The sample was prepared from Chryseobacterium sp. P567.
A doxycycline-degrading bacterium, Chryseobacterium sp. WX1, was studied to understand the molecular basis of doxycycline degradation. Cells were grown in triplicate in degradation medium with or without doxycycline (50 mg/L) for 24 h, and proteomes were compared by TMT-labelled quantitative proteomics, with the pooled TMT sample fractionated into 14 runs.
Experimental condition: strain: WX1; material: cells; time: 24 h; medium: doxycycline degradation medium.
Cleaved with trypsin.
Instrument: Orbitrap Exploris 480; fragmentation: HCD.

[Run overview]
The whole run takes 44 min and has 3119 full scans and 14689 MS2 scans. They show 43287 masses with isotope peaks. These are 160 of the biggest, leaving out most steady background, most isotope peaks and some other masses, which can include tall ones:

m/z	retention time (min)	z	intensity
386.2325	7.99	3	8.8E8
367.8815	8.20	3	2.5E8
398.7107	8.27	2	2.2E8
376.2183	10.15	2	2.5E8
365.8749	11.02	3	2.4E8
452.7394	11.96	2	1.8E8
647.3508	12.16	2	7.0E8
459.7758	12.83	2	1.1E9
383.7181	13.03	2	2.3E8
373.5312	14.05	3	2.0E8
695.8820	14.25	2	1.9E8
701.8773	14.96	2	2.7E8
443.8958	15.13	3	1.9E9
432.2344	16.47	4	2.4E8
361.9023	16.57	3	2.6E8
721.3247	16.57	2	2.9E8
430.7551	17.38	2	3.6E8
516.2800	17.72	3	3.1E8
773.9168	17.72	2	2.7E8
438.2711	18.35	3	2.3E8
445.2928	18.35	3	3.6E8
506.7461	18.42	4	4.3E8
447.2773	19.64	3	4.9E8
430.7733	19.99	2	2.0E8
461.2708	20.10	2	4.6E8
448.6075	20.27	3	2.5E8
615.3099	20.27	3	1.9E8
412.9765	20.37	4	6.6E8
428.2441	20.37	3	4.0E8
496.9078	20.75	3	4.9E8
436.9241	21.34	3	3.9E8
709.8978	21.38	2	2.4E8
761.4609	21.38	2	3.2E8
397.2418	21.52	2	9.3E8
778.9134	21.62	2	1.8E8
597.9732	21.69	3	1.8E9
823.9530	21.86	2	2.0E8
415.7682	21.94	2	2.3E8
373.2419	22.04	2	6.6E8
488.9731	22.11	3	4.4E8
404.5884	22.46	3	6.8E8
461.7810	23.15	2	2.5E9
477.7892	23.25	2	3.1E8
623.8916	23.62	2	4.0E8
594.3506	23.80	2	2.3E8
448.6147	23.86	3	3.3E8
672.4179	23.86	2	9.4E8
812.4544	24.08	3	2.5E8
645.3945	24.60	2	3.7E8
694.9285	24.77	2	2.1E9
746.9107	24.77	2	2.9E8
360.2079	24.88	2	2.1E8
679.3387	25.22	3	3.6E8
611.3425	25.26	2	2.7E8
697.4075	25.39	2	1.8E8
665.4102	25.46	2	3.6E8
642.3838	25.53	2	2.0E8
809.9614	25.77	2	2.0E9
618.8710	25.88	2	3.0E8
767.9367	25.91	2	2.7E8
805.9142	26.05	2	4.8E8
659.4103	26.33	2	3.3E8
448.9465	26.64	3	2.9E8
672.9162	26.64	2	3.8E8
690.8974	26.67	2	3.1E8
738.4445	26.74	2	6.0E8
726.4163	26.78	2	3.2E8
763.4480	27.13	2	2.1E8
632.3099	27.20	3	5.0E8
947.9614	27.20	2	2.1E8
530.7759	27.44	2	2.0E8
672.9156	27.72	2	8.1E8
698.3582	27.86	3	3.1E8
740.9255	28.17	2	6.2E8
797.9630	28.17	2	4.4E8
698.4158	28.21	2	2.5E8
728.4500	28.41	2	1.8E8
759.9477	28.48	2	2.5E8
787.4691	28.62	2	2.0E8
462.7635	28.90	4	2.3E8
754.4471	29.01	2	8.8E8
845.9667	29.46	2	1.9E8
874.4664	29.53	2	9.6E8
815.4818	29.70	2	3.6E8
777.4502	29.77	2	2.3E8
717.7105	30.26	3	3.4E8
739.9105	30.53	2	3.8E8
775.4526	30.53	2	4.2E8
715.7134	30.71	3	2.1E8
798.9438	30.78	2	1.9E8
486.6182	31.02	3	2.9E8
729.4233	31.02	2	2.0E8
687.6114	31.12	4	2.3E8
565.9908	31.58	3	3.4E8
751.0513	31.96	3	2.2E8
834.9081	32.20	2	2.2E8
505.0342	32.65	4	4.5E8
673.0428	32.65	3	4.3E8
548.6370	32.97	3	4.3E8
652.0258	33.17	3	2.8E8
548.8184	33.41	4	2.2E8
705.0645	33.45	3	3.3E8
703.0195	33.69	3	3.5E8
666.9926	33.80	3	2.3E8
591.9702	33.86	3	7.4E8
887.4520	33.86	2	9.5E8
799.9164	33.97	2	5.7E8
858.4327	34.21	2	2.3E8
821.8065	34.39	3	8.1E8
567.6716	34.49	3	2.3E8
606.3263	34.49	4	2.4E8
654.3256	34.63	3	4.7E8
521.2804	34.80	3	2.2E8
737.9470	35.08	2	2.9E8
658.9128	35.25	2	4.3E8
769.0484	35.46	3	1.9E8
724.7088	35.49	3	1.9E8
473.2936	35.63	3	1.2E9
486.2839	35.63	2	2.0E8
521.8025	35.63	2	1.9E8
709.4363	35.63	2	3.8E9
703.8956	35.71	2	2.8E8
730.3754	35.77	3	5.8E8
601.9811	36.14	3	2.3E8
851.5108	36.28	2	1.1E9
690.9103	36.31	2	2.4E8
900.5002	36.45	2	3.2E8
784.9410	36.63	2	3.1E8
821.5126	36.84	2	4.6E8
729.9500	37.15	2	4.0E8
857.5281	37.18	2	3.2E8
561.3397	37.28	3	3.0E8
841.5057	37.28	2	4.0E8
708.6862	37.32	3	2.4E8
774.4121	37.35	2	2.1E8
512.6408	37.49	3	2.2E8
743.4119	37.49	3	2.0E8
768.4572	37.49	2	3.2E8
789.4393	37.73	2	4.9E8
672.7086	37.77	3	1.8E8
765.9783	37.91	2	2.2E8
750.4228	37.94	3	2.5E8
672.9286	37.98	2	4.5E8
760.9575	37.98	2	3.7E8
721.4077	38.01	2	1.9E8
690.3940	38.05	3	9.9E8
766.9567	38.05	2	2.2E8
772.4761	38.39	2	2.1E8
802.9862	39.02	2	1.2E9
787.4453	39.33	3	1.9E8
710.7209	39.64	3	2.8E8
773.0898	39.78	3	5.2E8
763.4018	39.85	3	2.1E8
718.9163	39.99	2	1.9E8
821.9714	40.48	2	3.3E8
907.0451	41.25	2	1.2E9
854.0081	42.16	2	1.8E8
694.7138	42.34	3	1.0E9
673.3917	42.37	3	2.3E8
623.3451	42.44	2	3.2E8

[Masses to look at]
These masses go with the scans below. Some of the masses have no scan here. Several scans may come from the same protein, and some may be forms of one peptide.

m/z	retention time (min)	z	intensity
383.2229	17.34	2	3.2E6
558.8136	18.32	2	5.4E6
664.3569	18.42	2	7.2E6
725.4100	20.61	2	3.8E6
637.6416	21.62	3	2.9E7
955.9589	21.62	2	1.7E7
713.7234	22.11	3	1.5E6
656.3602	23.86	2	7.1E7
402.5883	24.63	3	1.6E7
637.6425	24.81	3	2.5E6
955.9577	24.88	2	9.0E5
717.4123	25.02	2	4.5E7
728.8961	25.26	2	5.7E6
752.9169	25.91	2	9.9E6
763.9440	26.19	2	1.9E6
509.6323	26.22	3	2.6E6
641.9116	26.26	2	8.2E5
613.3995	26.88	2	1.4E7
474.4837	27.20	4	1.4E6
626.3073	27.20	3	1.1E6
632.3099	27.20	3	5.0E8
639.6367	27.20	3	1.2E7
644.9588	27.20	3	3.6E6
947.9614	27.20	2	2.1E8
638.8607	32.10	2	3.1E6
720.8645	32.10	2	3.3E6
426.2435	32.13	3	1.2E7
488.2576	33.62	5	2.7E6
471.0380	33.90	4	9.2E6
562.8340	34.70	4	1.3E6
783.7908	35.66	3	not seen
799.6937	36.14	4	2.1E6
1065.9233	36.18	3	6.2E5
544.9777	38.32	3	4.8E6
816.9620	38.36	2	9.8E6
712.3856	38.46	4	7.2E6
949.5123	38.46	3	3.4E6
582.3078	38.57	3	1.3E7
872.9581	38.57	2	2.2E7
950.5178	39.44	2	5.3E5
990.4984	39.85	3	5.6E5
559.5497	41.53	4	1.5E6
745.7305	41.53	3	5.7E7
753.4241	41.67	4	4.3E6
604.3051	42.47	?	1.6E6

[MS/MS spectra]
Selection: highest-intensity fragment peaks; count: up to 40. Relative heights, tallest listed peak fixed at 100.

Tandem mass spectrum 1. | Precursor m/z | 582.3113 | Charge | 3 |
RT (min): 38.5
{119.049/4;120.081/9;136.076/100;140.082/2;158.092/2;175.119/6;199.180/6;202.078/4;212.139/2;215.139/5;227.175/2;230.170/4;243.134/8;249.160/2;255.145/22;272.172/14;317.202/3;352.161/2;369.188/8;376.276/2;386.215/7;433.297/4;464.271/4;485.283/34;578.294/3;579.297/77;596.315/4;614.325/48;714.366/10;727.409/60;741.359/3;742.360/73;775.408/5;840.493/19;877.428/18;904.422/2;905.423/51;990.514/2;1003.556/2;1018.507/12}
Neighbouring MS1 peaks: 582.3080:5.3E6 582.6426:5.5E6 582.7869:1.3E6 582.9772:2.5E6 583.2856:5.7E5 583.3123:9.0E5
Rank 1: [+229.1629]-SFDYYIIEVNPR
Match confidence: 0.90
Source protein: Carbamoyl phosphate synthase large chain (carB, A0A411DKQ7, Chryseobacterium indologenes)
Annotation: 136.076 = immonium Y | 579.297 = b3 | 742.360 = b4 | 727.409 = y6 | 905.423 = b5 | 614.325 = y5 | 485.283 = y4 | 255.145 = y2-NH3 | 840.493 = y7 | 877.428 = a5 | 272.172 = y2 | 1018.507 = b6 | 714.366 = a4 | 120.081 = immonium F | 243.134 = IE internal | 369.188 = y3-NH3 | 386.215 = y3 | 199.180 = II-CO internal | 175.119 = y1 | 215.139 = IE-CO internal | 596.315 = y5-H2O | 464.271 = b2 | 230.170 = intact tag | 317.202 = b1 | 227.175 = II internal | 990.514 = a6 | 1003.556 = y8 | 158.092 = y1-NH3

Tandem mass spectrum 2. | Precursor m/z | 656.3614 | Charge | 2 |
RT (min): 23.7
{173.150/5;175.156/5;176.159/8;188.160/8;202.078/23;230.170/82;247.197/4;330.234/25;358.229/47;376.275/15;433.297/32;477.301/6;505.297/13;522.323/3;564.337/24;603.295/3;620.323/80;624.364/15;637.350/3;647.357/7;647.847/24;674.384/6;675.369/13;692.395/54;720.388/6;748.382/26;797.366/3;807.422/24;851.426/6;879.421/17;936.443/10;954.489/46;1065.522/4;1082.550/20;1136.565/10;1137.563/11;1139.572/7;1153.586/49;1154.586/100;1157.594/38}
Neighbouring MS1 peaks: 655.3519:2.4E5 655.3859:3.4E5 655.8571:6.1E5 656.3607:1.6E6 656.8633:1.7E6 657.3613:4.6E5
Rank 1: [+229.1629]-QFDQMGK[+229.1629]
Match confidence: 0.99
Source protein: Signal recognition particle protein (ffh, A0A411DI84, Chryseobacterium indologenes)
Annotation: 230.170 = intact tag | 620.323 = b3 | 692.395 = y4 | 358.229 = b1 | 954.489 = y6 | 433.297 = y2 | 748.382 = b4 | 330.234 = a1 | 647.847 = parent-NH3++ | 564.337 = y3 | 807.422 = y5 | 879.421 = b5 | 376.275 = y1 | 505.297 = b2 | 675.369 = y4-NH3 | 936.443 = b6 | 647.357 = parent-H2O++ | 851.426 = a5 | 477.301 = a2 | 720.388 = a4 | 674.384 = y4-H2O | 603.295 = b3-NH3

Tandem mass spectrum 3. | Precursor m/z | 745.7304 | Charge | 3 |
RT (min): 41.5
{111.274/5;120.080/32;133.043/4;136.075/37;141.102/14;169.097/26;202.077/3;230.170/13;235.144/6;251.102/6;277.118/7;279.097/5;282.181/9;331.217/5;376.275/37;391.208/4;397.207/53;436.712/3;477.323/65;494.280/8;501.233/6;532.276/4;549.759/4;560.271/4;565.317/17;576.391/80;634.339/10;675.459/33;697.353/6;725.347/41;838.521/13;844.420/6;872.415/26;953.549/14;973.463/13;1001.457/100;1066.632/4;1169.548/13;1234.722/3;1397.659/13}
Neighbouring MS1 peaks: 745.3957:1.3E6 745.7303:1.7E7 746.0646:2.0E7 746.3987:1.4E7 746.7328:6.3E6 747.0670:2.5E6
Rank 1: [+229.1629]-TYAC[+57.0215]FEPALDYVVTK[+229.1629]
Match confidence: 0.99
Source protein: Carbamoyl phosphate synthase large chain (carB, A0A411DKQ7, Chryseobacterium indologenes)
Annotation: 1001.457 = b6 | 576.391 = y3 | 477.323 = y2 | 397.207 = PALD internal | 725.347 = b4 | 376.275 = y1 | 136.075 = immonium Y | 675.459 = y4 | 120.080 = immonium F | 872.415 = b5 | 169.097 = PA internal | 565.317 = b3 | 953.549 = y6 | 141.102 = PA-CO internal | 230.170 = intact tag | 1169.548 = b8 | 1397.659 = b10 | 973.463 = a6 | 838.521 = y5 | 282.181 = PAL internal | 494.280 = b2 | 277.118 = FE internal | 251.102 = DY-CO internal | 844.420 = a5 | 697.353 = a4 | 279.097 = DY internal | 331.217 = b1 | 560.271 = PALDY internal | 133.043 = immonium C(cam) | 1066.632 = y7 | 1234.722 = y9

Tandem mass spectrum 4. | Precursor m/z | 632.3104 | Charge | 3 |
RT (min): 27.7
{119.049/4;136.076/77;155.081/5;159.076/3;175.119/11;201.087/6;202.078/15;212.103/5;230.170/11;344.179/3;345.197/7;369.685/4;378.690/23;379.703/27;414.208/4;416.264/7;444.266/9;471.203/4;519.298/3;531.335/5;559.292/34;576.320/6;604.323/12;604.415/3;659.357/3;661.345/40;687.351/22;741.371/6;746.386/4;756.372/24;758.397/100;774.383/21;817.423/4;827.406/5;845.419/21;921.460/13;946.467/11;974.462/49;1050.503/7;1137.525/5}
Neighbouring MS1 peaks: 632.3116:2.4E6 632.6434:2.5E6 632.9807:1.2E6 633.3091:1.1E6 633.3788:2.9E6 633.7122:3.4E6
Rank 1: [+229.1629]-DVDQSAEYPGGMGALR
Match confidence: 0.99
Source protein: TonB family protein (EU348_01930, A0A411DI79, Chryseobacterium indologenes)
Annotation: 758.397 = y8 | 136.076 = immonium Y | 974.462 = b7 | 661.345 = y7 | 559.292 = b3 | 379.703 = y8++ | 756.372 = b5-H2O | 687.351 = b4 | 774.383 = b5 | 845.419 = b6 | 921.460 = y9 | 604.323 = y6 | 175.119 = y1 | 230.170 = intact tag | 946.467 = a7 | 444.266 = b2 | 416.264 = y4 | 1050.503 = y10 | 345.197 = b1 | 201.087 = AE internal | 741.371 = y8-NH3 | 212.103 = PGG internal | 1137.525 = b8 | 155.081 = PG internal | 827.406 = b6-H2O | 817.423 = a6 | 471.203 = PGGMGA internal | 746.386 = a5 | 159.076 = SA internal | 659.357 = a4

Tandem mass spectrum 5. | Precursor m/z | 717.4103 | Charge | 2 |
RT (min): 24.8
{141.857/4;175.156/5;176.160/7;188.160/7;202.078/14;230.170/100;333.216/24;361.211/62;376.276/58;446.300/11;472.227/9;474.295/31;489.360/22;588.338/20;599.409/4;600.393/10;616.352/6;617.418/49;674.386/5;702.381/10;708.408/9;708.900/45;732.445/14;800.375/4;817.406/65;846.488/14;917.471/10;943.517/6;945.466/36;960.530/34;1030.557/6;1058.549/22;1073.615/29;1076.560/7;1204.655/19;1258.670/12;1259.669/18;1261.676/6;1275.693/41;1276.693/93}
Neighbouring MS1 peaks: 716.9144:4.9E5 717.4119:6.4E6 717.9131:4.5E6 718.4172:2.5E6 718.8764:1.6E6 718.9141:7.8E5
Rank 1: [+229.1629]-MINNDQIK[+229.1629]
Match confidence: 0.99
Source protein: Peptide chain release factor 2 (prfB, A0A5R9PND7, Chryseobacterium indologenes)
Annotation: 230.170 = intact tag | 817.406 = b5 | 361.211 = b1 | 376.276 = y1 | 617.418 = y3 | 708.900 = parent-NH3++ | 945.466 = b6 | 960.530 = y6 | 474.295 = b2 | 1073.615 = y7 | 333.216 = a1 | 1058.549 = b7 | 489.360 = y2 | 588.338 = b3 | 846.488 = y5 | 732.445 = y4 | 446.300 = a2 | 702.381 = b4 | 917.471 = a6 | 600.393 = y3-NH3 | 708.408 = parent-H2O++ | 1030.557 = a7 | 674.386 = a4 | 800.375 = b5-NH3 | 599.409 = y3-H2O

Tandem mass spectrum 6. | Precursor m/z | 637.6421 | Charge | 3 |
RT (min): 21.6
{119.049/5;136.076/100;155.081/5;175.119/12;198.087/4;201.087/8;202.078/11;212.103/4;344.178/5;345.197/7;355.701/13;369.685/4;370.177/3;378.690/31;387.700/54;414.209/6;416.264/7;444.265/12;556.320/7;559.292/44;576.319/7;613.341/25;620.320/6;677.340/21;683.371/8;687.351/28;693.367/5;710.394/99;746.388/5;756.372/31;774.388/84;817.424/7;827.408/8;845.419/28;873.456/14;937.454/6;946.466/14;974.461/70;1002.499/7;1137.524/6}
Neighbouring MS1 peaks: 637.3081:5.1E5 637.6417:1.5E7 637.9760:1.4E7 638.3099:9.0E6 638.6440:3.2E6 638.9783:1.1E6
Compared with scan 4, the neutral mass is about 16.00 Da heavier. Recurring here: that scan's b3, b4, b5, b6, b7, b8, y1 and y4. Moved by the same mass, divided by the ion's charge: that scan's y6 to 620.320, y7 to 677.340, y8++ to 387.700, y9 to 937.454.
Rank 1: [+229.1629]-DVDQSAEYPGGM[+15.9949]GALR
Match confidence: 0.99
Source protein: TonB family protein (EU348_01930, A0A411DI79, Chryseobacterium indologenes)
Annotation: 136.076 = immonium Y | 710.394 = y8-CH4SO | 774.388 = b5 | 974.461 = b7 | 387.700 = y8++ | 559.292 = b3 | 756.372 = b5-H2O | 687.351 = b4 | 845.419 = b6 | 613.341 = y7-CH4SO | 677.340 = y7 | 946.466 = a7 | 873.456 = y9-CH4SO | 355.701 = y8-CH4SO++ | 175.119 = y1 | 444.265 = b2 | 827.408 = b6-H2O | 201.087 = AE internal | 345.197 = b1 | 817.424 = a6 | 1002.499 = y10-CH4SO | 416.264 = y4 | 556.320 = y6-CH4SO | 1137.524 = b8 | 937.454 = y9 | 620.320 = y6 | 746.388 = a5 | 155.081 = PG internal | 212.103 = PGG internal

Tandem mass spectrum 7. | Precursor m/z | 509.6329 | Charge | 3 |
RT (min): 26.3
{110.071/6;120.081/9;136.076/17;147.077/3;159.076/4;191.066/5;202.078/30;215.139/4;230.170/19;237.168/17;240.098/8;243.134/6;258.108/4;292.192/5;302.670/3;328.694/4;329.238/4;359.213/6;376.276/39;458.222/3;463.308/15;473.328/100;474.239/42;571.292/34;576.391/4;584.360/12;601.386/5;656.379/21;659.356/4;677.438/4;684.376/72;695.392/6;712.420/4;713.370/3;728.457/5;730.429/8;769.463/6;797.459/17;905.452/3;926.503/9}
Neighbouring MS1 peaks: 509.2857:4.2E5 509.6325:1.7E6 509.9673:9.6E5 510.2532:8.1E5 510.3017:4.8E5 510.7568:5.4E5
Rank 1: [+229.1629]-EDPIIEQPK[+229.1629]
Match confidence: 0.99
Source protein: TonB family protein (EU348_01930, A0A411DI79, Chryseobacterium indologenes)
Annotation: 473.328 = y2 | 684.376 = b4 | 474.239 = b2 | 376.276 = y1 | 571.292 = b3 | 656.379 = a4 | 230.170 = intact tag | 797.459 = b5 | 237.168 = y2++ | 584.360 = y3-NH3 | 926.503 = b6 | 240.098 = EQ-H2O internal | 730.429 = y4 | 243.134 = IE internal | 769.463 = a5 | 359.213 = b1 | 601.386 = y3 | 215.139 = IE-CO internal | 712.420 = y4-H2O | 258.108 = EQ internal

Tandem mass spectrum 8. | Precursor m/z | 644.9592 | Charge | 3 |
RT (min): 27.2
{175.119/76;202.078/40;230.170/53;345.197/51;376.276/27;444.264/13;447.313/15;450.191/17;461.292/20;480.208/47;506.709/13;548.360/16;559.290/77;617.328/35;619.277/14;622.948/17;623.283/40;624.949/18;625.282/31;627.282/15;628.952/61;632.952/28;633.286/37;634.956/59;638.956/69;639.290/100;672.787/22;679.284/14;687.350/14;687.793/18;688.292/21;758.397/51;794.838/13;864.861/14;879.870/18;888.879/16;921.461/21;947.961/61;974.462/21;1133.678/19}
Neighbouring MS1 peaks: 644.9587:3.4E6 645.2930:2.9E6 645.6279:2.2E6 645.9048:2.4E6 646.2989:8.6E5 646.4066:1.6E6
Rank 1: [+229.1629]-DVDQSAEYPGGMGALR, carrying a calcium ion in place of two protons (+37.947 Da) at an undetermined site
Match confidence: 0.40
Source protein: TonB family protein (EU348_01930, A0A411DI79, Chryseobacterium indologenes), if the peptide is right
Annotation: 639.290 = parent-NH3+++ | 559.290 = b3 | 175.119 = y1 | 638.956 = parent-H2O+++ | 230.170 = intact tag | 345.197 = b1 | 758.397 = y8 | 921.461 = y9 | 688.292 = y13++ 13C | 687.793 = y13++ | 679.284 = y13-NH3++ | 687.350 = b4 | 444.264 = b2 | 794.838 = y15++

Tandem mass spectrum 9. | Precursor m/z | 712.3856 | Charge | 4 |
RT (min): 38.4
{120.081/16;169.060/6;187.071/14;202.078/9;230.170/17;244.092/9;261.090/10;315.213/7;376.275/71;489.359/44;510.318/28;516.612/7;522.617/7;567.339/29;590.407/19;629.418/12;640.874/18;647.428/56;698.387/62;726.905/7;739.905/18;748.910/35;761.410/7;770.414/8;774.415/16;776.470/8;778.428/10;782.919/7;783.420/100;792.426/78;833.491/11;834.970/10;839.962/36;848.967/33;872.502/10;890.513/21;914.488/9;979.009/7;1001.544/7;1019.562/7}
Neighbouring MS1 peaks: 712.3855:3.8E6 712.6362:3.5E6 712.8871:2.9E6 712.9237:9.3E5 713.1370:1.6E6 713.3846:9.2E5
Rank 1: [+229.1629]-K[+229.1629]FLGDNFDTSLMEGGEGTLK[+229.1629]
Match confidence: 0.99
Source protein: TonB family protein (EU348_01930, A0A411DI79, Chryseobacterium indologenes)
Annotation: 783.420 = b10-H2O++ | 792.426 = b10++ | 376.275 = y1 | 698.387 = b8++ | 647.428 = y4 | 489.359 = y2 | 839.962 = b11-H2O++ | 748.910 = b9++ | 848.967 = b11++ | 567.339 = b6++ | 510.318 = b5++ | 890.513 = y7 | 590.407 = y3 | 739.905 = b9-H2O++ | 640.874 = b7++ | 230.170 = intact tag | 120.081 = immonium F | 187.071 = EG internal | 629.418 = y4-H2O | 833.491 = y6 | 872.502 = y7-H2O | 261.090 = ME internal | 244.092 = EGG internal | 914.488 = b12++ | 776.470 = y5 | 1019.562 = y8 | 1001.544 = y8-H2O | 979.009 = b13++ | 315.213 = y4-H2O++ | 169.060 = EG-H2O internal

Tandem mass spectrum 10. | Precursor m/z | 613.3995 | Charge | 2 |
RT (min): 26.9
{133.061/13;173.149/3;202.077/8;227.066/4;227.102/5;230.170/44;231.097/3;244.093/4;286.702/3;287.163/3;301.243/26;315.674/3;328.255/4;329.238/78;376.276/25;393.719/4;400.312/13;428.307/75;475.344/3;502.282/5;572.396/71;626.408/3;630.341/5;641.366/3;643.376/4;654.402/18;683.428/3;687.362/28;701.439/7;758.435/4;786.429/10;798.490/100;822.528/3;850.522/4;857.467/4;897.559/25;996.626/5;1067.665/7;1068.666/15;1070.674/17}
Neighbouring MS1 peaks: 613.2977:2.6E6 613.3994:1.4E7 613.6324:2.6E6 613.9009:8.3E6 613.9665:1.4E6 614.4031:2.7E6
Rank 1: [+229.1629]-VVPEPVK[+229.1629]
Match confidence: 0.99
Source protein: TonB family protein (EU348_01930, A0A411DI79, Chryseobacterium indologenes)
Annotation: 798.490 = y5 | 329.238 = b1 | 428.307 = b2 | 572.396 = y3 | 230.170 = intact tag | 301.243 = a1 | 897.559 = y6 | 376.276 = y1 | 654.402 = b4 | 400.312 = a2 | 701.439 = y4 | 227.102 = PE internal | 850.522 = b6 | 626.408 = a4 | 683.428 = y4-H2O | 822.528 = a6 | 475.344 = y2

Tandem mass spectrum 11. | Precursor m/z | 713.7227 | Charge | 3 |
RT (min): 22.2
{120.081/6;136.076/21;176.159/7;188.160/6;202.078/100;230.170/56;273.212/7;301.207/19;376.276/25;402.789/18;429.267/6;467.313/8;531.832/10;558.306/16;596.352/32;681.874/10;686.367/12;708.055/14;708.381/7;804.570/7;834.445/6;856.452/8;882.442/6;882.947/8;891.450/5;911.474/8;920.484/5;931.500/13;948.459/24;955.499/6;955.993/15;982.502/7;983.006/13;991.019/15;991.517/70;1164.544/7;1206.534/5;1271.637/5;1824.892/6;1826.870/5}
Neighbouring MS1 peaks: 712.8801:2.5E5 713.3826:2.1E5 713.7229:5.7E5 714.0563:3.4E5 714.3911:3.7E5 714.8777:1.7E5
Rank 1: [+229.1629]-AQEQFDEEEAK[+229.1629]K[+229.1629]
Match confidence: 0.99
Source protein: Signal recognition particle protein (ffh, A0A411DI84, Chryseobacterium indologenes)
Annotation: 230.170 = intact tag | 596.352 = y6++ | 376.276 = y1 | 948.459 = b6 | 301.207 = b1 | 402.789 = y3++ | 558.306 = b3 | 708.055 = parent-NH3+++ | 686.367 = b4 | 531.832 = y5++ | 882.947 = b11++ 13C | 911.474 = y11-NH3++ | 467.313 = y4++ | 804.570 = y3 | 273.212 = a1 | 120.081 = immonium F | 882.442 = b11++ | 429.267 = b2 | 1206.534 = b8

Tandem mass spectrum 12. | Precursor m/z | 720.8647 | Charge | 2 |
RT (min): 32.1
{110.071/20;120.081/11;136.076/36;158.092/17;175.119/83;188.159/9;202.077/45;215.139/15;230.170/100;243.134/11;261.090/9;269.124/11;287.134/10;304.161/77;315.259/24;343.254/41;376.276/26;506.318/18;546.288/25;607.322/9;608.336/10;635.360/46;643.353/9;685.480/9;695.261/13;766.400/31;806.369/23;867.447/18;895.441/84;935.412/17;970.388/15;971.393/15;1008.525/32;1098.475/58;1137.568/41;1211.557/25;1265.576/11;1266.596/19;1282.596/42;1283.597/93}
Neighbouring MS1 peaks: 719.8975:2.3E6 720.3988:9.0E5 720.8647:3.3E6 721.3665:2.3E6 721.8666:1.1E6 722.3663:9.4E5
Rank 1: [+229.1629]-LYEMELEER
Match confidence: 0.99
Source protein: Peptide chain release factor 2 (prfB, A0A5R9PND7, Chryseobacterium indologenes)
Annotation: 230.170 = intact tag | 895.441 = b5 | 175.119 = y1 | 304.161 = y2 | 1098.475 = y8 | 635.360 = b3 | 343.254 = b1 | 1137.568 = b7 | 136.076 = immonium Y | 1008.525 = b6 | 766.400 = b4 | 546.288 = y4 | 315.259 = a1 | 806.369 = y6 | 867.447 = a5 | 506.318 = b2 | 935.412 = y7 | 158.092 = y1-NH3 | 215.139 = EL-CO internal | 243.134 = EL internal | 287.134 = y2-NH3 | 261.090 = EM internal

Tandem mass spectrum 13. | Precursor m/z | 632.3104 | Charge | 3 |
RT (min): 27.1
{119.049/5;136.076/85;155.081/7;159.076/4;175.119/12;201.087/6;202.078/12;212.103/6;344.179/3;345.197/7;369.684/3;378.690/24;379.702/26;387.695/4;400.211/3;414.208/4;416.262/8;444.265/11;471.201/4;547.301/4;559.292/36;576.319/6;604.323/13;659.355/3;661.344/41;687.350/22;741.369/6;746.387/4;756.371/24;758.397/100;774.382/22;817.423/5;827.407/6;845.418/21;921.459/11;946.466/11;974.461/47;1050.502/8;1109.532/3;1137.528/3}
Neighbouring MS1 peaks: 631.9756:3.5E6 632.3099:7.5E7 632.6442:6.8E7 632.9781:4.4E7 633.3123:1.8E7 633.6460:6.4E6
Same precursor as scan 4. The peaks in common include scan 4's y1, y4, y6, y7, y8, y8++, y9 and y10.
Rank 1: [+229.1629]-DVDQSAEYPGGMGALR
Match confidence: 0.99
Source protein: TonB family protein (EU348_01930, A0A411DI79, Chryseobacterium indologenes)
Annotation: 758.397 = y8 | 136.076 = immonium Y | 974.461 = b7 | 661.344 = y7 | 559.292 = b3 | 379.702 = y8++ | 756.371 = b5-H2O | 687.350 = b4 | 774.382 = b5 | 845.418 = b6 | 604.323 = y6 | 175.119 = y1 | 921.459 = y9 | 444.265 = b2 | 946.466 = a7 | 416.262 = y4 | 1050.502 = y10 | 155.081 = PG internal | 345.197 = b1 | 201.087 = AE internal | 741.369 = y8-NH3 | 212.103 = PGG internal | 827.407 = b6-H2O | 817.423 = a6 | 471.201 = PGGMGA internal | 746.387 = a5 | 547.301 = y5 | 159.076 = SA internal | 1137.528 = b8 | 659.355 = a4 | 1109.532 = a8

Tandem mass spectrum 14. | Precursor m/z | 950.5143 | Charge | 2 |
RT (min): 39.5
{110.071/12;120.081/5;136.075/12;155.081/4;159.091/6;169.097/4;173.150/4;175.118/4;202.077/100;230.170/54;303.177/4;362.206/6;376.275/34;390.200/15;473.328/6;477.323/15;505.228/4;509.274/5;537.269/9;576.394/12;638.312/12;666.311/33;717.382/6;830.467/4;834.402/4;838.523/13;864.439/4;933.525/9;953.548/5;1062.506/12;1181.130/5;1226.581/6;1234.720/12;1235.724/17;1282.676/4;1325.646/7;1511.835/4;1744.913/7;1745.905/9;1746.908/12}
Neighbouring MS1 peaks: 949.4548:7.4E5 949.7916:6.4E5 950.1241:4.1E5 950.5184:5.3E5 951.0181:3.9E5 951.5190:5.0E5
Against scan 3, this peptide measures about 335.16 Da lighter. Shared peaks include scan 3's y1, y2, y3, y5, y6 and y9. Moved by the same mass: scan 3's b4 to 390.200 (b1 here), b5 to 537.269 (b2 here), b6 to 666.311 (b3 here), b8 to 834.402 (b5 here), b10 to 1062.506 (b7 here).
Rank 1: [+229.1629]-C[+57.0215]FEPALDYVVTK[+229.1629]
Match confidence: 0.99
Source protein: Carbamoyl phosphate synthase large chain (carB, A0A411DKQ7, Chryseobacterium indologenes)
Annotation: 230.170 = intact tag | 376.275 = y1 | 666.311 = b3 | 1235.724 = y9 13C | 390.200 = b1 | 477.323 = y2 | 838.523 = y5 | 136.075 = immonium Y | 576.394 = y3 | 1062.506 = b7 | 1234.720 = y9 | 638.312 = a3 | 537.269 = b2 | 362.206 = a1 | 120.081 = immonium F | 953.548 = y6 | 509.274 = a2 | 834.402 = b5 | 169.097 = PA internal

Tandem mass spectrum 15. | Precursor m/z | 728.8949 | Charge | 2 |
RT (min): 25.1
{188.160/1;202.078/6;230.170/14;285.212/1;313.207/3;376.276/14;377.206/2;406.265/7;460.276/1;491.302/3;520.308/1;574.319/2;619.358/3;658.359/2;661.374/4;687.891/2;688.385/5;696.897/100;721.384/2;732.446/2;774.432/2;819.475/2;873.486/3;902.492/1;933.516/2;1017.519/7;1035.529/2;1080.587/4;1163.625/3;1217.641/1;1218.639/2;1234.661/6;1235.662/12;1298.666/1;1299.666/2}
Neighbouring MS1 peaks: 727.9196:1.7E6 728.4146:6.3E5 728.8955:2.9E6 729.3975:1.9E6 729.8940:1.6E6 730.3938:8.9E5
Rank 1: [+229.1629]-M[+15.9949]FNSLQDK[+229.1629]
Match confidence: 0.90
Source protein: Signal recognition particle protein (ffh, A0A411DI84, Chryseobacterium indologenes)
Annotation: 696.897 = parent-CH4SO++ | 230.170 = intact tag | 376.276 = y1 | 1017.519 = b7-CH4SO | 1080.587 = y7 | 619.358 = y3 | 491.302 = y2 | 819.475 = y5 | 933.516 = y6 | 774.432 = b5-CH4SO | 574.319 = b3-CH4SO | 732.446 = y4 | 377.206 = b1 | 460.276 = b2-CH4SO | 902.492 = b6-CH4SO

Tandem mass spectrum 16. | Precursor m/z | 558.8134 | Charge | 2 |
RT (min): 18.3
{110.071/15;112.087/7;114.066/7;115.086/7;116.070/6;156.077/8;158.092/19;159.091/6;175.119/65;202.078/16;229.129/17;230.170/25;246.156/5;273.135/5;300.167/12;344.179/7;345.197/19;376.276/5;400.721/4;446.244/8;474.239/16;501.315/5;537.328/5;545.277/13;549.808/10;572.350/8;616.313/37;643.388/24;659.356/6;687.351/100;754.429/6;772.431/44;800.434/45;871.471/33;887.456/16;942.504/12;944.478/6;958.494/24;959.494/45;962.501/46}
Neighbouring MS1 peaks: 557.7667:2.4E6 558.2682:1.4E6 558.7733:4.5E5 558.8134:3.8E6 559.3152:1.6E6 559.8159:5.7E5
Rank 1: [+229.1629]-DEAAALAAR
Match confidence: 0.99
Source protein: Carbamoyl phosphate synthase large chain (carB, A0A411DKQ7, Chryseobacterium indologenes)
Annotation: 687.351 = b5 | 175.119 = y1 | 800.434 = b6 | 772.431 = y8 | 616.313 = b4 | 871.471 = b7 | 230.170 = intact tag | 643.388 = y7 | 345.197 = b1 | 158.092 = y1-NH3 | 229.129 = y2-NH3 | 474.239 = b2 | 545.277 = b3 | 942.504 = b8 | 300.167 = y3-NH3 | 549.808 = parent-H2O++ | 446.244 = a2 | 572.350 = y6 | 112.087 = immonium R-NH3 | 659.356 = a5 | 246.156 = y2 | 501.315 = y5

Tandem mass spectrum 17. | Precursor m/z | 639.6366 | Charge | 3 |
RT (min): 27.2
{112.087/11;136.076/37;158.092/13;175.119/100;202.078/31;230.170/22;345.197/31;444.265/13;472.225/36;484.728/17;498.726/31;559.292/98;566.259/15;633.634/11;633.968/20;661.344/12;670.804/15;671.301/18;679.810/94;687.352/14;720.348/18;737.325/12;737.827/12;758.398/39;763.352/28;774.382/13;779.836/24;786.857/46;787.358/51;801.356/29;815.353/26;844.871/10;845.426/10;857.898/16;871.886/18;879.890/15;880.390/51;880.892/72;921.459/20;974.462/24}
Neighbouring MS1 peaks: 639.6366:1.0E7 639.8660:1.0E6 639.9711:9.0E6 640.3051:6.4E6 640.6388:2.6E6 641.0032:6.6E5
Compared with scan 4, the neutral mass is about 21.98 Da heavier. The peaks in common include that scan's b3, b4, b5, b6, y1, y7, y8 and y9.
Rank 1: [+229.1629]-DVDQSAEYPGGMGALR and a sodium ion in place of a proton (+21.982 Da), position not fixed by the fragments
Match confidence: 0.90
Source protein: TonB family protein (EU348_01930, A0A411DI79, Chryseobacterium indologenes)
Annotation: 175.119 = y1 | 559.292 = b3 | 679.810 = y13++ | 787.358 = y15++ 13C | 786.857 = y15++ | 758.398 = y8 | 136.076 = immonium Y | 345.197 = b1 | 230.170 = intact tag | 921.459 = y9 | 633.968 = parent-NH3+++ | 671.301 = y13-NH3++ | 670.804 = y13-H2O++ | 687.352 = b4 | 774.382 = b5 | 444.265 = b2 | 158.092 = y1-NH3 | 661.344 = y7 | 737.325 = y14++ | 737.827 = y14++ 13C | 633.634 = parent-H2O+++ | 112.087 = immonium R-NH3 | 845.426 = b6

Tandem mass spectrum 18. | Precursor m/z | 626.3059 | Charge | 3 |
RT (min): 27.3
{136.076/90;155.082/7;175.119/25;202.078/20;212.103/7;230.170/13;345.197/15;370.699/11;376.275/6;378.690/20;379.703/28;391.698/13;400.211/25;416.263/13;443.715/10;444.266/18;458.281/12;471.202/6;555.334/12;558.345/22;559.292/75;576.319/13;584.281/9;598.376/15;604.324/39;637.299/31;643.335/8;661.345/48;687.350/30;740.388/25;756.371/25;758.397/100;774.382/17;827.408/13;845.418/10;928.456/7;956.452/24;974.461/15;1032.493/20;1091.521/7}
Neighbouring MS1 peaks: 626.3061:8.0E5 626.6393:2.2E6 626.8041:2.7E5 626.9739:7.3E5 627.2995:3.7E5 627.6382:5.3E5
Rank 1: unknown

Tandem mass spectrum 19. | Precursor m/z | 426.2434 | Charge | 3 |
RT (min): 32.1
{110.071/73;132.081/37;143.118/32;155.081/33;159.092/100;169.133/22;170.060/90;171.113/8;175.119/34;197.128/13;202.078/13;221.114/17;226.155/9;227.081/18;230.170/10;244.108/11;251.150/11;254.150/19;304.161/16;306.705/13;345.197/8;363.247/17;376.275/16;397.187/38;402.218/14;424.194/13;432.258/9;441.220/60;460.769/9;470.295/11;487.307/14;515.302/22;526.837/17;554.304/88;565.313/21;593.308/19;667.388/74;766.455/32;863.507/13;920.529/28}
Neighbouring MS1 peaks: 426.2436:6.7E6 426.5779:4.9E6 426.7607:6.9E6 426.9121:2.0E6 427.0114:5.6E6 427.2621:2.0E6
Rank 1: WGIGPVILHER
Match confidence: 0.99
Source protein: Thioesterase (EU348_18745, A0A411DS00, Chryseobacterium indologenes)
Annotation: 159.092 = immonium W | 554.304 = y4 | 667.388 = y5 | 110.071 = immonium H | 441.220 = y3 | 175.119 = y1 | 155.081 = GP internal | 143.118 = GI-CO internal | 766.455 = y6 | 920.529 = y8 | 169.133 = PV-CO internal | 254.150 = GPV internal | 221.114 = y3++ | 304.161 = y2 | 197.128 = PV internal | 424.194 = y3-NH3 | 863.507 = y7 | 244.108 = b2 | 251.150 = LH internal | 460.769 = y8++ | 432.258 = y7++ | 171.113 = GI internal

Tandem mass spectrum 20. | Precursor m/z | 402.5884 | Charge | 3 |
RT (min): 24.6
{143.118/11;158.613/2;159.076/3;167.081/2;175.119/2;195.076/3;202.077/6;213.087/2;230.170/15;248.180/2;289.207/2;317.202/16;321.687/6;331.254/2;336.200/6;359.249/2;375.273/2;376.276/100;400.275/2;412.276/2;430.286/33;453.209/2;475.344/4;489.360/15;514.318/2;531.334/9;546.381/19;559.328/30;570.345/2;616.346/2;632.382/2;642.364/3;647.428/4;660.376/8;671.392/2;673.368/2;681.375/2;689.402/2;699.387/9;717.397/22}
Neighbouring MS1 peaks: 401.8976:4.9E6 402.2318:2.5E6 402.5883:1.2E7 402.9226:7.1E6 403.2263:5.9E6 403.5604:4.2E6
Rank 1: [+229.1629]-SLETGIK[+229.1629]
Match confidence: 0.90
Source protein: Carbamoyl phosphate synthase large chain (carB, A0A411DKQ7, Chryseobacterium indologenes)
Annotation: 376.276 = y1 | 430.286 = b2 | 559.328 = b3 | 717.397 = b5 | 546.381 = y3 | 317.202 = b1 | 489.360 = y2 | 230.170 = intact tag | 699.387 = b5-H2O | 531.334 = a3 | 660.376 = b4 | 647.428 = y4 | 642.364 = b4-H2O | 159.076 = TG internal | 632.382 = a4 | 289.207 = a1 | 359.249 = y1-NH3 | 689.402 = a5 | 412.276 = b2-H2O

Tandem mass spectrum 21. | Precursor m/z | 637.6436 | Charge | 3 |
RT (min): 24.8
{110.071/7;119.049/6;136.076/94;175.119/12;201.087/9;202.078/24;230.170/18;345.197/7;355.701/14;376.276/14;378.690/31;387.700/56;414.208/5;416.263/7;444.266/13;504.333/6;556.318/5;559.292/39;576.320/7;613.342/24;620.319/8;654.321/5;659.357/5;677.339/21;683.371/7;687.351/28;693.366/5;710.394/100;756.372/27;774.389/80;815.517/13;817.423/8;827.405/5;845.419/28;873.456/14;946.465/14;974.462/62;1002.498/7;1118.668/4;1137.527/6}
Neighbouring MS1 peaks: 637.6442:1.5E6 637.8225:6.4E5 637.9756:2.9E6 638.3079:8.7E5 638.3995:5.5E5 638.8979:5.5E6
Same precursor as scan 6, but 3 min later. Shared peaks include scan 6's b6, b7, b8, y1, y4, y6, y7 and y8++.
Rank 1: [+229.1629]-DVDQSAEYPGGM[+15.9949]GALR
Match confidence: 0.99
Source protein: TonB family protein (EU348_01930, A0A411DI79, Chryseobacterium indologenes)
Annotation: 710.394 = y8-CH4SO | 136.076 = immonium Y | 774.389 = b5 | 974.462 = b7 | 387.700 = y8++ | 559.292 = b3 | 845.419 = b6 | 687.351 = b4 | 756.372 = b5-H2O | 613.342 = y7-CH4SO | 677.339 = y7 | 230.170 = intact tag | 873.456 = y9-CH4SO | 946.465 = a7 | 355.701 = y8-CH4SO++ | 444.266 = b2 | 175.119 = y1 | 201.087 = AE internal | 817.423 = a6 | 620.319 = y6 | 416.263 = y4 | 345.197 = b1 | 1002.498 = y10-CH4SO | 1137.527 = b8 | 659.357 = a4 | 556.318 = y6-CH4SO | 827.405 = b6-H2O

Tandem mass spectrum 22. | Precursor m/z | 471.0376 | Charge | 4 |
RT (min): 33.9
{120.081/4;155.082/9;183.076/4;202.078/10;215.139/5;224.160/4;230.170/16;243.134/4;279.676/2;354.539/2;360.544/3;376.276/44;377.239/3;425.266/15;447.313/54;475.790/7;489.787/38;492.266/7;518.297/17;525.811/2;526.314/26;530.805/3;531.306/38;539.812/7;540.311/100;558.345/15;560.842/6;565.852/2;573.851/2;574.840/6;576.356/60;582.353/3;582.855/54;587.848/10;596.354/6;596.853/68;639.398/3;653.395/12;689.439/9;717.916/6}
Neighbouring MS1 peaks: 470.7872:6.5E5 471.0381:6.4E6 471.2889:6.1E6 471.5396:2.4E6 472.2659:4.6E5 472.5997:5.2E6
Rank 1: [+229.1629]-FDK[+229.1629]ETLIEAK[+229.1629]
Match confidence: 0.99
Source protein: Carbamoyl phosphate synthase large chain (carB, A0A411DKQ7, Chryseobacterium indologenes)
Annotation: 540.311 = b5++ | 596.853 = b6++ | 576.356 = y3 | 447.313 = y2 | 376.276 = y1 | 531.306 = b5-H2O++ | 489.787 = b4++ | 230.170 = intact tag | 558.345 = y3-H2O | 425.266 = b3++ | 653.395 = b7++ | 587.848 = b6-H2O++ | 689.439 = y4 | 492.266 = b2 | 717.916 = b8++ | 215.139 = TL internal | 120.081 = immonium F | 224.160 = y2++ | 243.134 = IE internal | 377.239 = b1 | 279.676 = y3-H2O++

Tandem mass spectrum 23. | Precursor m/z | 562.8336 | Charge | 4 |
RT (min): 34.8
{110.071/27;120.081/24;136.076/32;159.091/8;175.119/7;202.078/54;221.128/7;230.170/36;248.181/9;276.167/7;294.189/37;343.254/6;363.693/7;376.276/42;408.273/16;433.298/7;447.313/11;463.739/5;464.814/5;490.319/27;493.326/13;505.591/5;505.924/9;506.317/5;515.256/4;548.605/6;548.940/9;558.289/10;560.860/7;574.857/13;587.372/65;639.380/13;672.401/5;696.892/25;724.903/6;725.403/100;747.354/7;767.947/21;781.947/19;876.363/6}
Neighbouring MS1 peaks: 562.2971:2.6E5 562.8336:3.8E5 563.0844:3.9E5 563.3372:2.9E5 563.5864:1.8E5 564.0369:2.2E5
Rank 1: [+229.1629]-LK[+229.1629]DLGYEN[+0.9840]GLVPNK[+229.1629]
Match confidence: 0.98
Source protein: Carbamoyl phosphate synthase large chain (carB, A0A411DKQ7, Chryseobacterium indologenes)
Annotation: 725.403 = b9++ | 587.372 = y3 | 376.276 = y1 | 294.189 = y3++ | 230.170 = intact tag | 136.076 = immonium Y | 490.319 = y2 | 696.892 = b8++ | 781.947 = b10++ | 408.273 = b3++ | 639.380 = b7++ | 493.326 = b5++ | 574.857 = b6++ | 343.254 = b1 | 464.814 = b4++

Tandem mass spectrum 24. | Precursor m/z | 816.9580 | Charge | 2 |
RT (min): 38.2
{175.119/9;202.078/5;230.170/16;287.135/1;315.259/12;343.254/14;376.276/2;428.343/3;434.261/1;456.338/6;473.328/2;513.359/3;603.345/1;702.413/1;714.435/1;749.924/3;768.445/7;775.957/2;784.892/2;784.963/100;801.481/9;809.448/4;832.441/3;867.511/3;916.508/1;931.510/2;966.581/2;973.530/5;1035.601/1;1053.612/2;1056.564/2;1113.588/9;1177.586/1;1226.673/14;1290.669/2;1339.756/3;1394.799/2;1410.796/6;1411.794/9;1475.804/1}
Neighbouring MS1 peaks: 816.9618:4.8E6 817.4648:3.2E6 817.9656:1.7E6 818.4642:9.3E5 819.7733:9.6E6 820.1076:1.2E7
Rank 1: [+229.1629]-ILGM[+15.9949]GDVVSLVER
Match confidence: 0.90
Source protein: Signal recognition particle protein (ffh, A0A411DI84, Chryseobacterium indologenes)
Annotation: 784.963 = parent-CH4SO++ | 230.170 = intact tag | 1226.673 = y12-CH4SO | 343.254 = b1 | 315.259 = a1 | 175.119 = y1 | 801.481 = y7 | 1113.588 = y11-CH4SO | 768.445 = b6-CH4SO | 456.338 = b2 | 973.530 = y9 | 832.441 = b6 | 513.359 = b3 | 867.511 = b7-CH4SO | 428.343 = a2 | 966.581 = b8-CH4SO | 1056.564 = y10-CH4SO | 1053.612 = b9-CH4SO | 1394.799 = b12-CH4SO | 931.510 = b7 | 1290.669 = y12 | 916.508 = y8 | 287.135 = y2-NH3 | 702.413 = y6 | 603.345 = y5 | 1177.586 = y11

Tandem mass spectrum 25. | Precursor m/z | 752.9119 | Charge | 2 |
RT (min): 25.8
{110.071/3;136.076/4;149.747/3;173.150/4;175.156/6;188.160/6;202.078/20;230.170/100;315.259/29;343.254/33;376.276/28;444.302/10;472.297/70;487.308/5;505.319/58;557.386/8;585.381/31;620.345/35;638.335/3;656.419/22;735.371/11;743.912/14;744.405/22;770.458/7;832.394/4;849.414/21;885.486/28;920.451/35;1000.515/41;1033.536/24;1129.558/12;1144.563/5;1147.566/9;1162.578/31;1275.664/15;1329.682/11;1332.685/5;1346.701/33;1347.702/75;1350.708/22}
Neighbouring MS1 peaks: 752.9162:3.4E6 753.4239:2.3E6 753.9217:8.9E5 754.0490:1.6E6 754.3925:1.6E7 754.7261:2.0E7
Rank 1: [+229.1629]-IEIANDDEK[+229.1629]
Match confidence: 0.90
Source protein: Peptide chain release factor 2 (prfB, A0A5R9PND7, Chryseobacterium indologenes)
Annotation: 230.170 = intact tag | 472.297 = b2 | 505.319 = y2 | 1000.515 = b7 | 920.451 = y6 | 620.345 = y3 | 343.254 = b1 | 1162.578 = y8 | 585.381 = b3 | 315.259 = a1 | 376.276 = y1 | 885.486 = b6 | 1033.536 = y7 | 656.419 = b4 | 744.405 = parent-NH3++ | 849.414 = y5 | 743.912 = parent-H2O++ | 1129.558 = b8 | 735.371 = y4 | 444.302 = a2 | 557.386 = a3 | 770.458 = b5 | 1144.563 = y8-H2O | 487.308 = y2-H2O | 832.394 = y5-NH3

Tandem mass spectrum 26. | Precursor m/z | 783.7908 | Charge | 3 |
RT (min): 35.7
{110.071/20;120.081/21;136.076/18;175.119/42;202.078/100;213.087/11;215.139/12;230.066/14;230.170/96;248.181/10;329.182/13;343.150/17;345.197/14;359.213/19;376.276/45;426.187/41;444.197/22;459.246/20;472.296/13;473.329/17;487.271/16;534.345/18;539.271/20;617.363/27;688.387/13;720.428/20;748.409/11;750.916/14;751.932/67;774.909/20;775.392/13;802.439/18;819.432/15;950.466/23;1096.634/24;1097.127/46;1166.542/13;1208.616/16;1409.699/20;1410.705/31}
Rank 1: [+229.1629]-SGILEEC[+57.0215]K[+229.1629]VEVLGTK[+229.1629]
Match confidence: 0.90
Source protein: Carbamoyl phosphate synthase large chain (carB, A0A411DKQ7, Chryseobacterium indologenes)
Annotation: 230.170 = intact tag | 376.276 = y1 | 534.345 = y3 | 802.439 = b10++ | 688.387 = b8++

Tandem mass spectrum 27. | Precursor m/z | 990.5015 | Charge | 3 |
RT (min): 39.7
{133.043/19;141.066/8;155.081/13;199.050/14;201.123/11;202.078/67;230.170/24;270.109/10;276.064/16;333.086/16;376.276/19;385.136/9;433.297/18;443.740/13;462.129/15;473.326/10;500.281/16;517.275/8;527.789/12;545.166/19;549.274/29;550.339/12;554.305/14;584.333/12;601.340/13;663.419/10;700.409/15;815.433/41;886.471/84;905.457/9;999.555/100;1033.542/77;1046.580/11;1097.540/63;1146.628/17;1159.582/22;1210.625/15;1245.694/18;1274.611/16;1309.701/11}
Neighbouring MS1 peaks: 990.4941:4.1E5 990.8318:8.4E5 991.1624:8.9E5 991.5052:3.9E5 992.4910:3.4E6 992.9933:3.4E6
Rank 1: [+229.1629]-EIEVDAIC[+57.0215]DGETVVIPGIM[+15.9949]EHIER
Match confidence: 0.90
Source protein: Carbamoyl phosphate synthase large chain (carB, A0A411DKQ7, Chryseobacterium indologenes)
Annotation: 999.555 = b7 | 886.471 = b6 | 1033.542 = y9-CH4SO | 1097.540 = y9 | 815.433 = b5 | 549.274 = y9++ | 230.170 = intact tag | 1159.582 = b8 | 133.043 = immonium C(cam) | 1245.694 = y11-CH4SO | 1146.628 = y10-CH4SO | 333.086 = C[+57.0215]DG internal | 276.064 = C[+57.0215]D internal | 1274.611 = b9 | 1210.625 = y10 | 462.129 = C[+57.0215]DGE internal | 700.409 = b4 | 554.305 = y4 | 601.340 = b3 | 155.081 = PG internal | 1309.701 = y11 | 201.123 = TV internal | 517.275 = y9-CH4SO++

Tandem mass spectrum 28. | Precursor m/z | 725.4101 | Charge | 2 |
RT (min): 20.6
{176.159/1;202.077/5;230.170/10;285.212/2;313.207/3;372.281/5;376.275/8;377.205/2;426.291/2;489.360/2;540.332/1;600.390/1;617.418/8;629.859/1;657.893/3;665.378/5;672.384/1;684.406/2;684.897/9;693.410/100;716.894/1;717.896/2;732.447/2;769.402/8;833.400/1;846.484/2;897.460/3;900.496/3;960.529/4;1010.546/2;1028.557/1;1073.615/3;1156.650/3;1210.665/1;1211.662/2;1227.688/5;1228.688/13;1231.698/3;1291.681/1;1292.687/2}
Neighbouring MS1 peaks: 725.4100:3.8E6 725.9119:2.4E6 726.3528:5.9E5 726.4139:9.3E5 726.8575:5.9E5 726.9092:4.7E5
Against scan 5, the neutral mass is about 16.00 Da heavier. Recurring here: that scan's y1, y2, y3, y4, y5, y6 and y7. Shifted by that mass: scan 5's b1 to 377.205, b5 to 833.400.
Rank 1: [+229.1629]-M[+15.9949]INNDQIK[+229.1629]
Match confidence: 0.90
Source protein: Peptide chain release factor 2 (prfB, A0A5R9PND7, Chryseobacterium indologenes)
Annotation: 693.410 = parent-CH4SO++ | 230.170 = intact tag | 617.418 = y3 | 769.402 = b5-CH4SO | 376.275 = y1 | 960.529 = y6 | 1073.615 = y7 | 897.460 = b6-CH4SO | 1010.546 = b7-CH4SO | 489.360 = y2 | 377.205 = b1 | 426.291 = b2-CH4SO | 846.484 = y5 | 732.447 = y4 | 833.400 = b5 | 540.332 = b3-CH4SO | 600.390 = y3-NH3 | 716.894 = parent-NH3++

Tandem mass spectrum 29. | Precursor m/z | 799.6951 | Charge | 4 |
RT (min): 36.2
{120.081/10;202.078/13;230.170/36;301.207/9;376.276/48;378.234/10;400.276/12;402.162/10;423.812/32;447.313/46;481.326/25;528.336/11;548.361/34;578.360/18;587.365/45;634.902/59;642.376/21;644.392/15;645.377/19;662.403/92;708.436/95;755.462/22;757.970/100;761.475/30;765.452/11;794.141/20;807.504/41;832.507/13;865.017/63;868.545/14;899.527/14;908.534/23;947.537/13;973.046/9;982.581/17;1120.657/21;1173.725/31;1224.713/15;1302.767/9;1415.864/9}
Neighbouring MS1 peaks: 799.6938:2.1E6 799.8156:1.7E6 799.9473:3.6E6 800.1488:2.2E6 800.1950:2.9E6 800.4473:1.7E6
Rank 1: [+229.1629]-IK[+229.1629]PQETLFVVDSM[+15.9949]TGQDAVNTAK[+229.1629]
Match confidence: 0.99
Source protein: Signal recognition particle protein (ffh, A0A411DI84, Chryseobacterium indologenes)
Annotation: 757.970 = b9++ | 708.436 = b8++ | 662.403 = y4 | 865.017 = b11++ | 634.902 = b7++ | 376.276 = y1 | 447.313 = y2 | 807.504 = b10++ | 230.170 = intact tag | 548.361 = y3 | 761.475 = y5 | 908.534 = b12++ | 645.377 = y4-NH3 | 578.360 = b6++ | 644.392 = y4-H2O | 899.527 = b12-H2O++ | 947.537 = y7 | 832.507 = y6 | 120.081 = immonium F | 402.162 = TGQD internal | 1415.864 = b8 | 973.046 = b13-H2O++

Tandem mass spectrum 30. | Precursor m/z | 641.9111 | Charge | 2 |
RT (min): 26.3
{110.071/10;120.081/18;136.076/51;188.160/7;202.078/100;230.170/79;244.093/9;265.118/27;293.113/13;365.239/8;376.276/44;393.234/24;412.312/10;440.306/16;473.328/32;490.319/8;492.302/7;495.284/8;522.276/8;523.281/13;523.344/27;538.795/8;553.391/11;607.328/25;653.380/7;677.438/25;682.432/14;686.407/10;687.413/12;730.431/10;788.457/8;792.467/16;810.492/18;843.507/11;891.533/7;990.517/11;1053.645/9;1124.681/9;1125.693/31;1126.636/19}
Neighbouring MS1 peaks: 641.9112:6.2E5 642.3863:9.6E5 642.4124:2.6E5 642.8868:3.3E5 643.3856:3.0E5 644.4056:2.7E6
Against scan 7, the neutral mass is about 244.07 Da lighter. Recurring here: scan 7's y1, y2 and y4. Moved by the same mass: scan 7's b4 to 440.306 (b2 here), b5 to 553.391 (b3 here), b6 to 682.432 (b4 here).
Rank 1: [+229.1629]-PIIEQPK[+229.1629]
Match confidence: 0.98
Source protein: TonB family protein (EU348_01930, A0A411DI79, Chryseobacterium indologenes)
Annotation: 230.170 = intact tag | 376.276 = y1 | 473.328 = y2 | 810.492 = b5 | 440.306 = b2 | 682.432 = b4 | 553.391 = b3 | 843.507 = y5 | 730.431 = y4 | 412.312 = a2

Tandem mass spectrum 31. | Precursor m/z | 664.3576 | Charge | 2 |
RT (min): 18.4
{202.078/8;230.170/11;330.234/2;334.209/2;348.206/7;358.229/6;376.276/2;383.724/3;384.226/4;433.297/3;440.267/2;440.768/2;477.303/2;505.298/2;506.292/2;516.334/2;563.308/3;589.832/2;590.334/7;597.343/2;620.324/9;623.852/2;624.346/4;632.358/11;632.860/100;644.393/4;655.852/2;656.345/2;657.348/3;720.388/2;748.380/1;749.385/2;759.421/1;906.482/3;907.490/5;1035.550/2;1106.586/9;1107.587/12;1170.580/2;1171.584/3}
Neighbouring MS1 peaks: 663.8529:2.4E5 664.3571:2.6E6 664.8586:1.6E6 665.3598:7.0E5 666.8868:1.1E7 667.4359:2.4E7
Relative to scan 2, the neutral mass is about 15.99 Da heavier. Recurring here: that scan's b1, b2, b3, b4, y1 and y2.
Rank 1: [+229.1629]-QFDQM[+15.9949]GK[+229.1629]
Match confidence: 0.90
Source protein: Signal recognition particle protein (ffh, A0A411DI84, Chryseobacterium indologenes)
Annotation: 230.170 = intact tag | 632.358 = parent-CH4SO++ | 620.324 = b3 | 358.229 = b1 | 644.393 = y4-CH4SO | 433.297 = y2 | 563.308 = y3-NH3 | 906.482 = y6-CH4SO | 330.234 = a1 | 516.334 = y3-CH4SO | 477.303 = a2 | 720.388 = a4 | 376.276 = y1 | 505.298 = b2 | 748.380 = b4 | 759.421 = y5-CH4SO

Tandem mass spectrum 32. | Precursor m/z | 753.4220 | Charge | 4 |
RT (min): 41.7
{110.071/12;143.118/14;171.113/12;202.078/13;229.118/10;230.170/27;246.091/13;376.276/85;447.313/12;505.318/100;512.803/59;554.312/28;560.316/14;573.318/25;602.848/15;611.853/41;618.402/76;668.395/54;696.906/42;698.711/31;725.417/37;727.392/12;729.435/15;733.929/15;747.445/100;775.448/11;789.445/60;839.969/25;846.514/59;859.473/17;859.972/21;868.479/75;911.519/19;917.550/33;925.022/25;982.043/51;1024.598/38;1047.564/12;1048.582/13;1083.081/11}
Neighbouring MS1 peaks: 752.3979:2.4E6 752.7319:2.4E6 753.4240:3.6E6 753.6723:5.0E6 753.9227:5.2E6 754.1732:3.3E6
Rank 1: [+229.1629]-ERPDALLPTLGGQTGLNMAVELEK[+229.1629]
Match confidence: 0.99
Source protein: Carbamoyl phosphate synthase large chain (carB, A0A411DKQ7, Chryseobacterium indologenes)
Annotation: 505.318 = y2 | 747.445 = y4 | 376.276 = y1 | 618.402 = y3 | 868.479 = b15++ | 789.445 = b13++ | 846.514 = y5 | 512.803 = b7++ | 668.395 = b10++ | 982.043 = b17++ | 696.906 = b11++ | 611.853 = b9++ | 1024.598 = b7 | 725.417 = b12++ | 917.550 = y6 | 230.170 = intact tag | 839.969 = b14++ | 925.022 = b16++ | 859.972 = b15-NH3++ | 911.519 = b6 | 859.473 = b15-H2O++ | 729.435 = y4-H2O | 602.848 = b9-H2O++ | 143.118 = LG-CO internal | 1048.582 = y7 | 246.091 = NM internal | 727.392 = b4 | 171.113 = LG internal | 1047.564 = b18++ | 1083.081 = b19++ | 229.118 = VE internal

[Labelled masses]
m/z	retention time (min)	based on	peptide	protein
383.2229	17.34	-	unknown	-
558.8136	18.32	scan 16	[+229.1629]-DEAAALAAR	carB
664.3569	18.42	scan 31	[+229.1629]-QFDQM[+15.9949]GK[+229.1629]	ffh
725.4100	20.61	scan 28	[+229.1629]-M[+15.9949]INNDQIK[+229.1629]	prfB
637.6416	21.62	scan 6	[+229.1629]-DVDQSAEYPGGM[+15.9949]GALR	TonB family protein (A0A411DI79)
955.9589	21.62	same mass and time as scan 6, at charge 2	[+229.1629]-DVDQSAEYPGGM[+15.9949]GALR	TonB family protein (A0A411DI79)
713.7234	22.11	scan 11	[+229.1629]-AQEQFDEEEAK[+229.1629]K[+229.1629]	ffh
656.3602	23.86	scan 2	[+229.1629]-QFDQMGK[+229.1629]	ffh
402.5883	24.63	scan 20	[+229.1629]-SLETGIK[+229.1629]	carB
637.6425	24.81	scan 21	[+229.1629]-DVDQSAEYPGGM[+15.9949]GALR	TonB family protein (A0A411DI79)
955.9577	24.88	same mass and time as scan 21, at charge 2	[+229.1629]-DVDQSAEYPGGM[+15.9949]GALR	TonB family protein (A0A411DI79)
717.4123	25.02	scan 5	[+229.1629]-MINNDQIK[+229.1629]	prfB
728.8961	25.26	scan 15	[+229.1629]-M[+15.9949]FNSLQDK[+229.1629]	ffh
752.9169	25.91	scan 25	[+229.1629]-IEIANDDEK[+229.1629]	prfB
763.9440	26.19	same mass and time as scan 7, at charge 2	[+229.1629]-EDPIIEQPK[+229.1629]	TonB family protein (A0A411DI79)
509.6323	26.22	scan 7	[+229.1629]-EDPIIEQPK[+229.1629]	TonB family protein (A0A411DI79)
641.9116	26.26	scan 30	[+229.1629]-PIIEQPK[+229.1629]	TonB family protein (A0A411DI79)
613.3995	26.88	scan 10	[+229.1629]-VVPEPVK[+229.1629]	TonB family protein (A0A411DI79)
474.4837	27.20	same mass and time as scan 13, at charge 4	[+229.1629]-DVDQSAEYPGGMGALR	TonB family protein (A0A411DI79)
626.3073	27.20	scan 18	unknown	-
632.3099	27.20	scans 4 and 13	[+229.1629]-DVDQSAEYPGGMGALR	TonB family protein (A0A411DI79)
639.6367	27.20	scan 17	[+229.1629]-DVDQSAEYPGGMGALR with a sodium ion in place of a proton (+21.982 Da); the site is not settled	TonB family protein (A0A411DI79)
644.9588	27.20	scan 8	[+229.1629]-DVDQSAEYPGGMGALR with a calcium ion in place of two protons (+37.947 Da) (unlocalised) (only a guess)	TonB family protein (A0A411DI79), if the peptide is right
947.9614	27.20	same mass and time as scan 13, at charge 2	[+229.1629]-DVDQSAEYPGGMGALR	TonB family protein (A0A411DI79)
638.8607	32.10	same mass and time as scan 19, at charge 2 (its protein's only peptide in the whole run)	WGIGPVILHER	Thioesterase (A0A411DS00) (rests on one peptide)
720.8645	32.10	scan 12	[+229.1629]-LYEMELEER	prfB
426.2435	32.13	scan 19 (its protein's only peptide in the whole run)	WGIGPVILHER	Thioesterase (A0A411DS00) (rests on one peptide)
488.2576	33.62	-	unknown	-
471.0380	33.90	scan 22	[+229.1629]-FDK[+229.1629]ETLIEAK[+229.1629]	carB
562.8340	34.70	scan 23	[+229.1629]-LK[+229.1629]DLGYEN[+0.9840]GLVPNK[+229.1629]	carB
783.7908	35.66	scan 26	[+229.1629]-SGILEEC[+57.0215]K[+229.1629]VEVLGTK[+229.1629]	carB
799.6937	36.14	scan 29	[+229.1629]-IK[+229.1629]PQETLFVVDSM[+15.9949]TGQDAVNTAK[+229.1629]	ffh
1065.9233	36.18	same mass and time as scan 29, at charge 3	[+229.1629]-IK[+229.1629]PQETLFVVDSM[+15.9949]TGQDAVNTAK[+229.1629]	ffh
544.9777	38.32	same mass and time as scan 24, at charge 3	[+229.1629]-ILGM[+15.9949]GDVVSLVER	ffh
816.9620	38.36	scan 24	[+229.1629]-ILGM[+15.9949]GDVVSLVER	ffh
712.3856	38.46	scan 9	[+229.1629]-K[+229.1629]FLGDNFDTSLMEGGEGTLK[+229.1629]	TonB family protein (A0A411DI79)
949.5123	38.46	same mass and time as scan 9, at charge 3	[+229.1629]-K[+229.1629]FLGDNFDTSLMEGGEGTLK[+229.1629]	TonB family protein (A0A411DI79)
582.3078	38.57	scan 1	[+229.1629]-SFDYYIIEVNPR	carB
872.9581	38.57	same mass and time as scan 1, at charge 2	[+229.1629]-SFDYYIIEVNPR	carB
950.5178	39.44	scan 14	[+229.1629]-C[+57.0215]FEPALDYVVTK[+229.1629]	carB
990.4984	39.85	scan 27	[+229.1629]-EIEVDAIC[+57.0215]DGETVVIPGIM[+15.9949]EHIER	carB
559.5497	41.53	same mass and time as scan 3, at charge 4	[+229.1629]-TYAC[+57.0215]FEPALDYVVTK[+229.1629]	carB
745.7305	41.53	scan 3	[+229.1629]-TYAC[+57.0215]FEPALDYVVTK[+229.1629]	carB
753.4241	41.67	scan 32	[+229.1629]-ERPDALLPTLGGQTGLNMAVELEK[+229.1629]	carB
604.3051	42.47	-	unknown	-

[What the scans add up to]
- Scans 1, 3, 14, 16, 20, 22, 23, 26, 27 and 32: 10 peptides of Carbamoyl phosphate synthase large chain (carB, A0A411DKQ7, Chryseobacterium indologenes). These scans cover residues 80-118, 290-301, 341-355, 398-404, 478-487, 753-776, 866-879 and 949-957 of its 1059 residues.
- Scans 2, 11, 15, 24, 29 and 31: 5 peptides of Signal recognition particle protein (ffh, A0A411DI84, Chryseobacterium indologenes). These scans cover residues 1-8, 211-233, 293-317 and 415-421 of its 453 residues.
- Scans 4, 6, 7, 9, 10, 13, 17, 21 and 30: 5 peptides of TonB family protein (EU348_01930, A0A411DI79, Chryseobacterium indologenes). These scans cover residues 83-91, 114-120 and 181-216 of its 280 residues. Scan 8 may belong here too.
- Scans 5, 12, 25 and 28: 3 peptides of Peptide chain release factor 2 (prfB, A0A5R9PND7, Chryseobacterium indologenes). These scans cover residues 1-8, 28-36 and 289-297 of its 370 residues.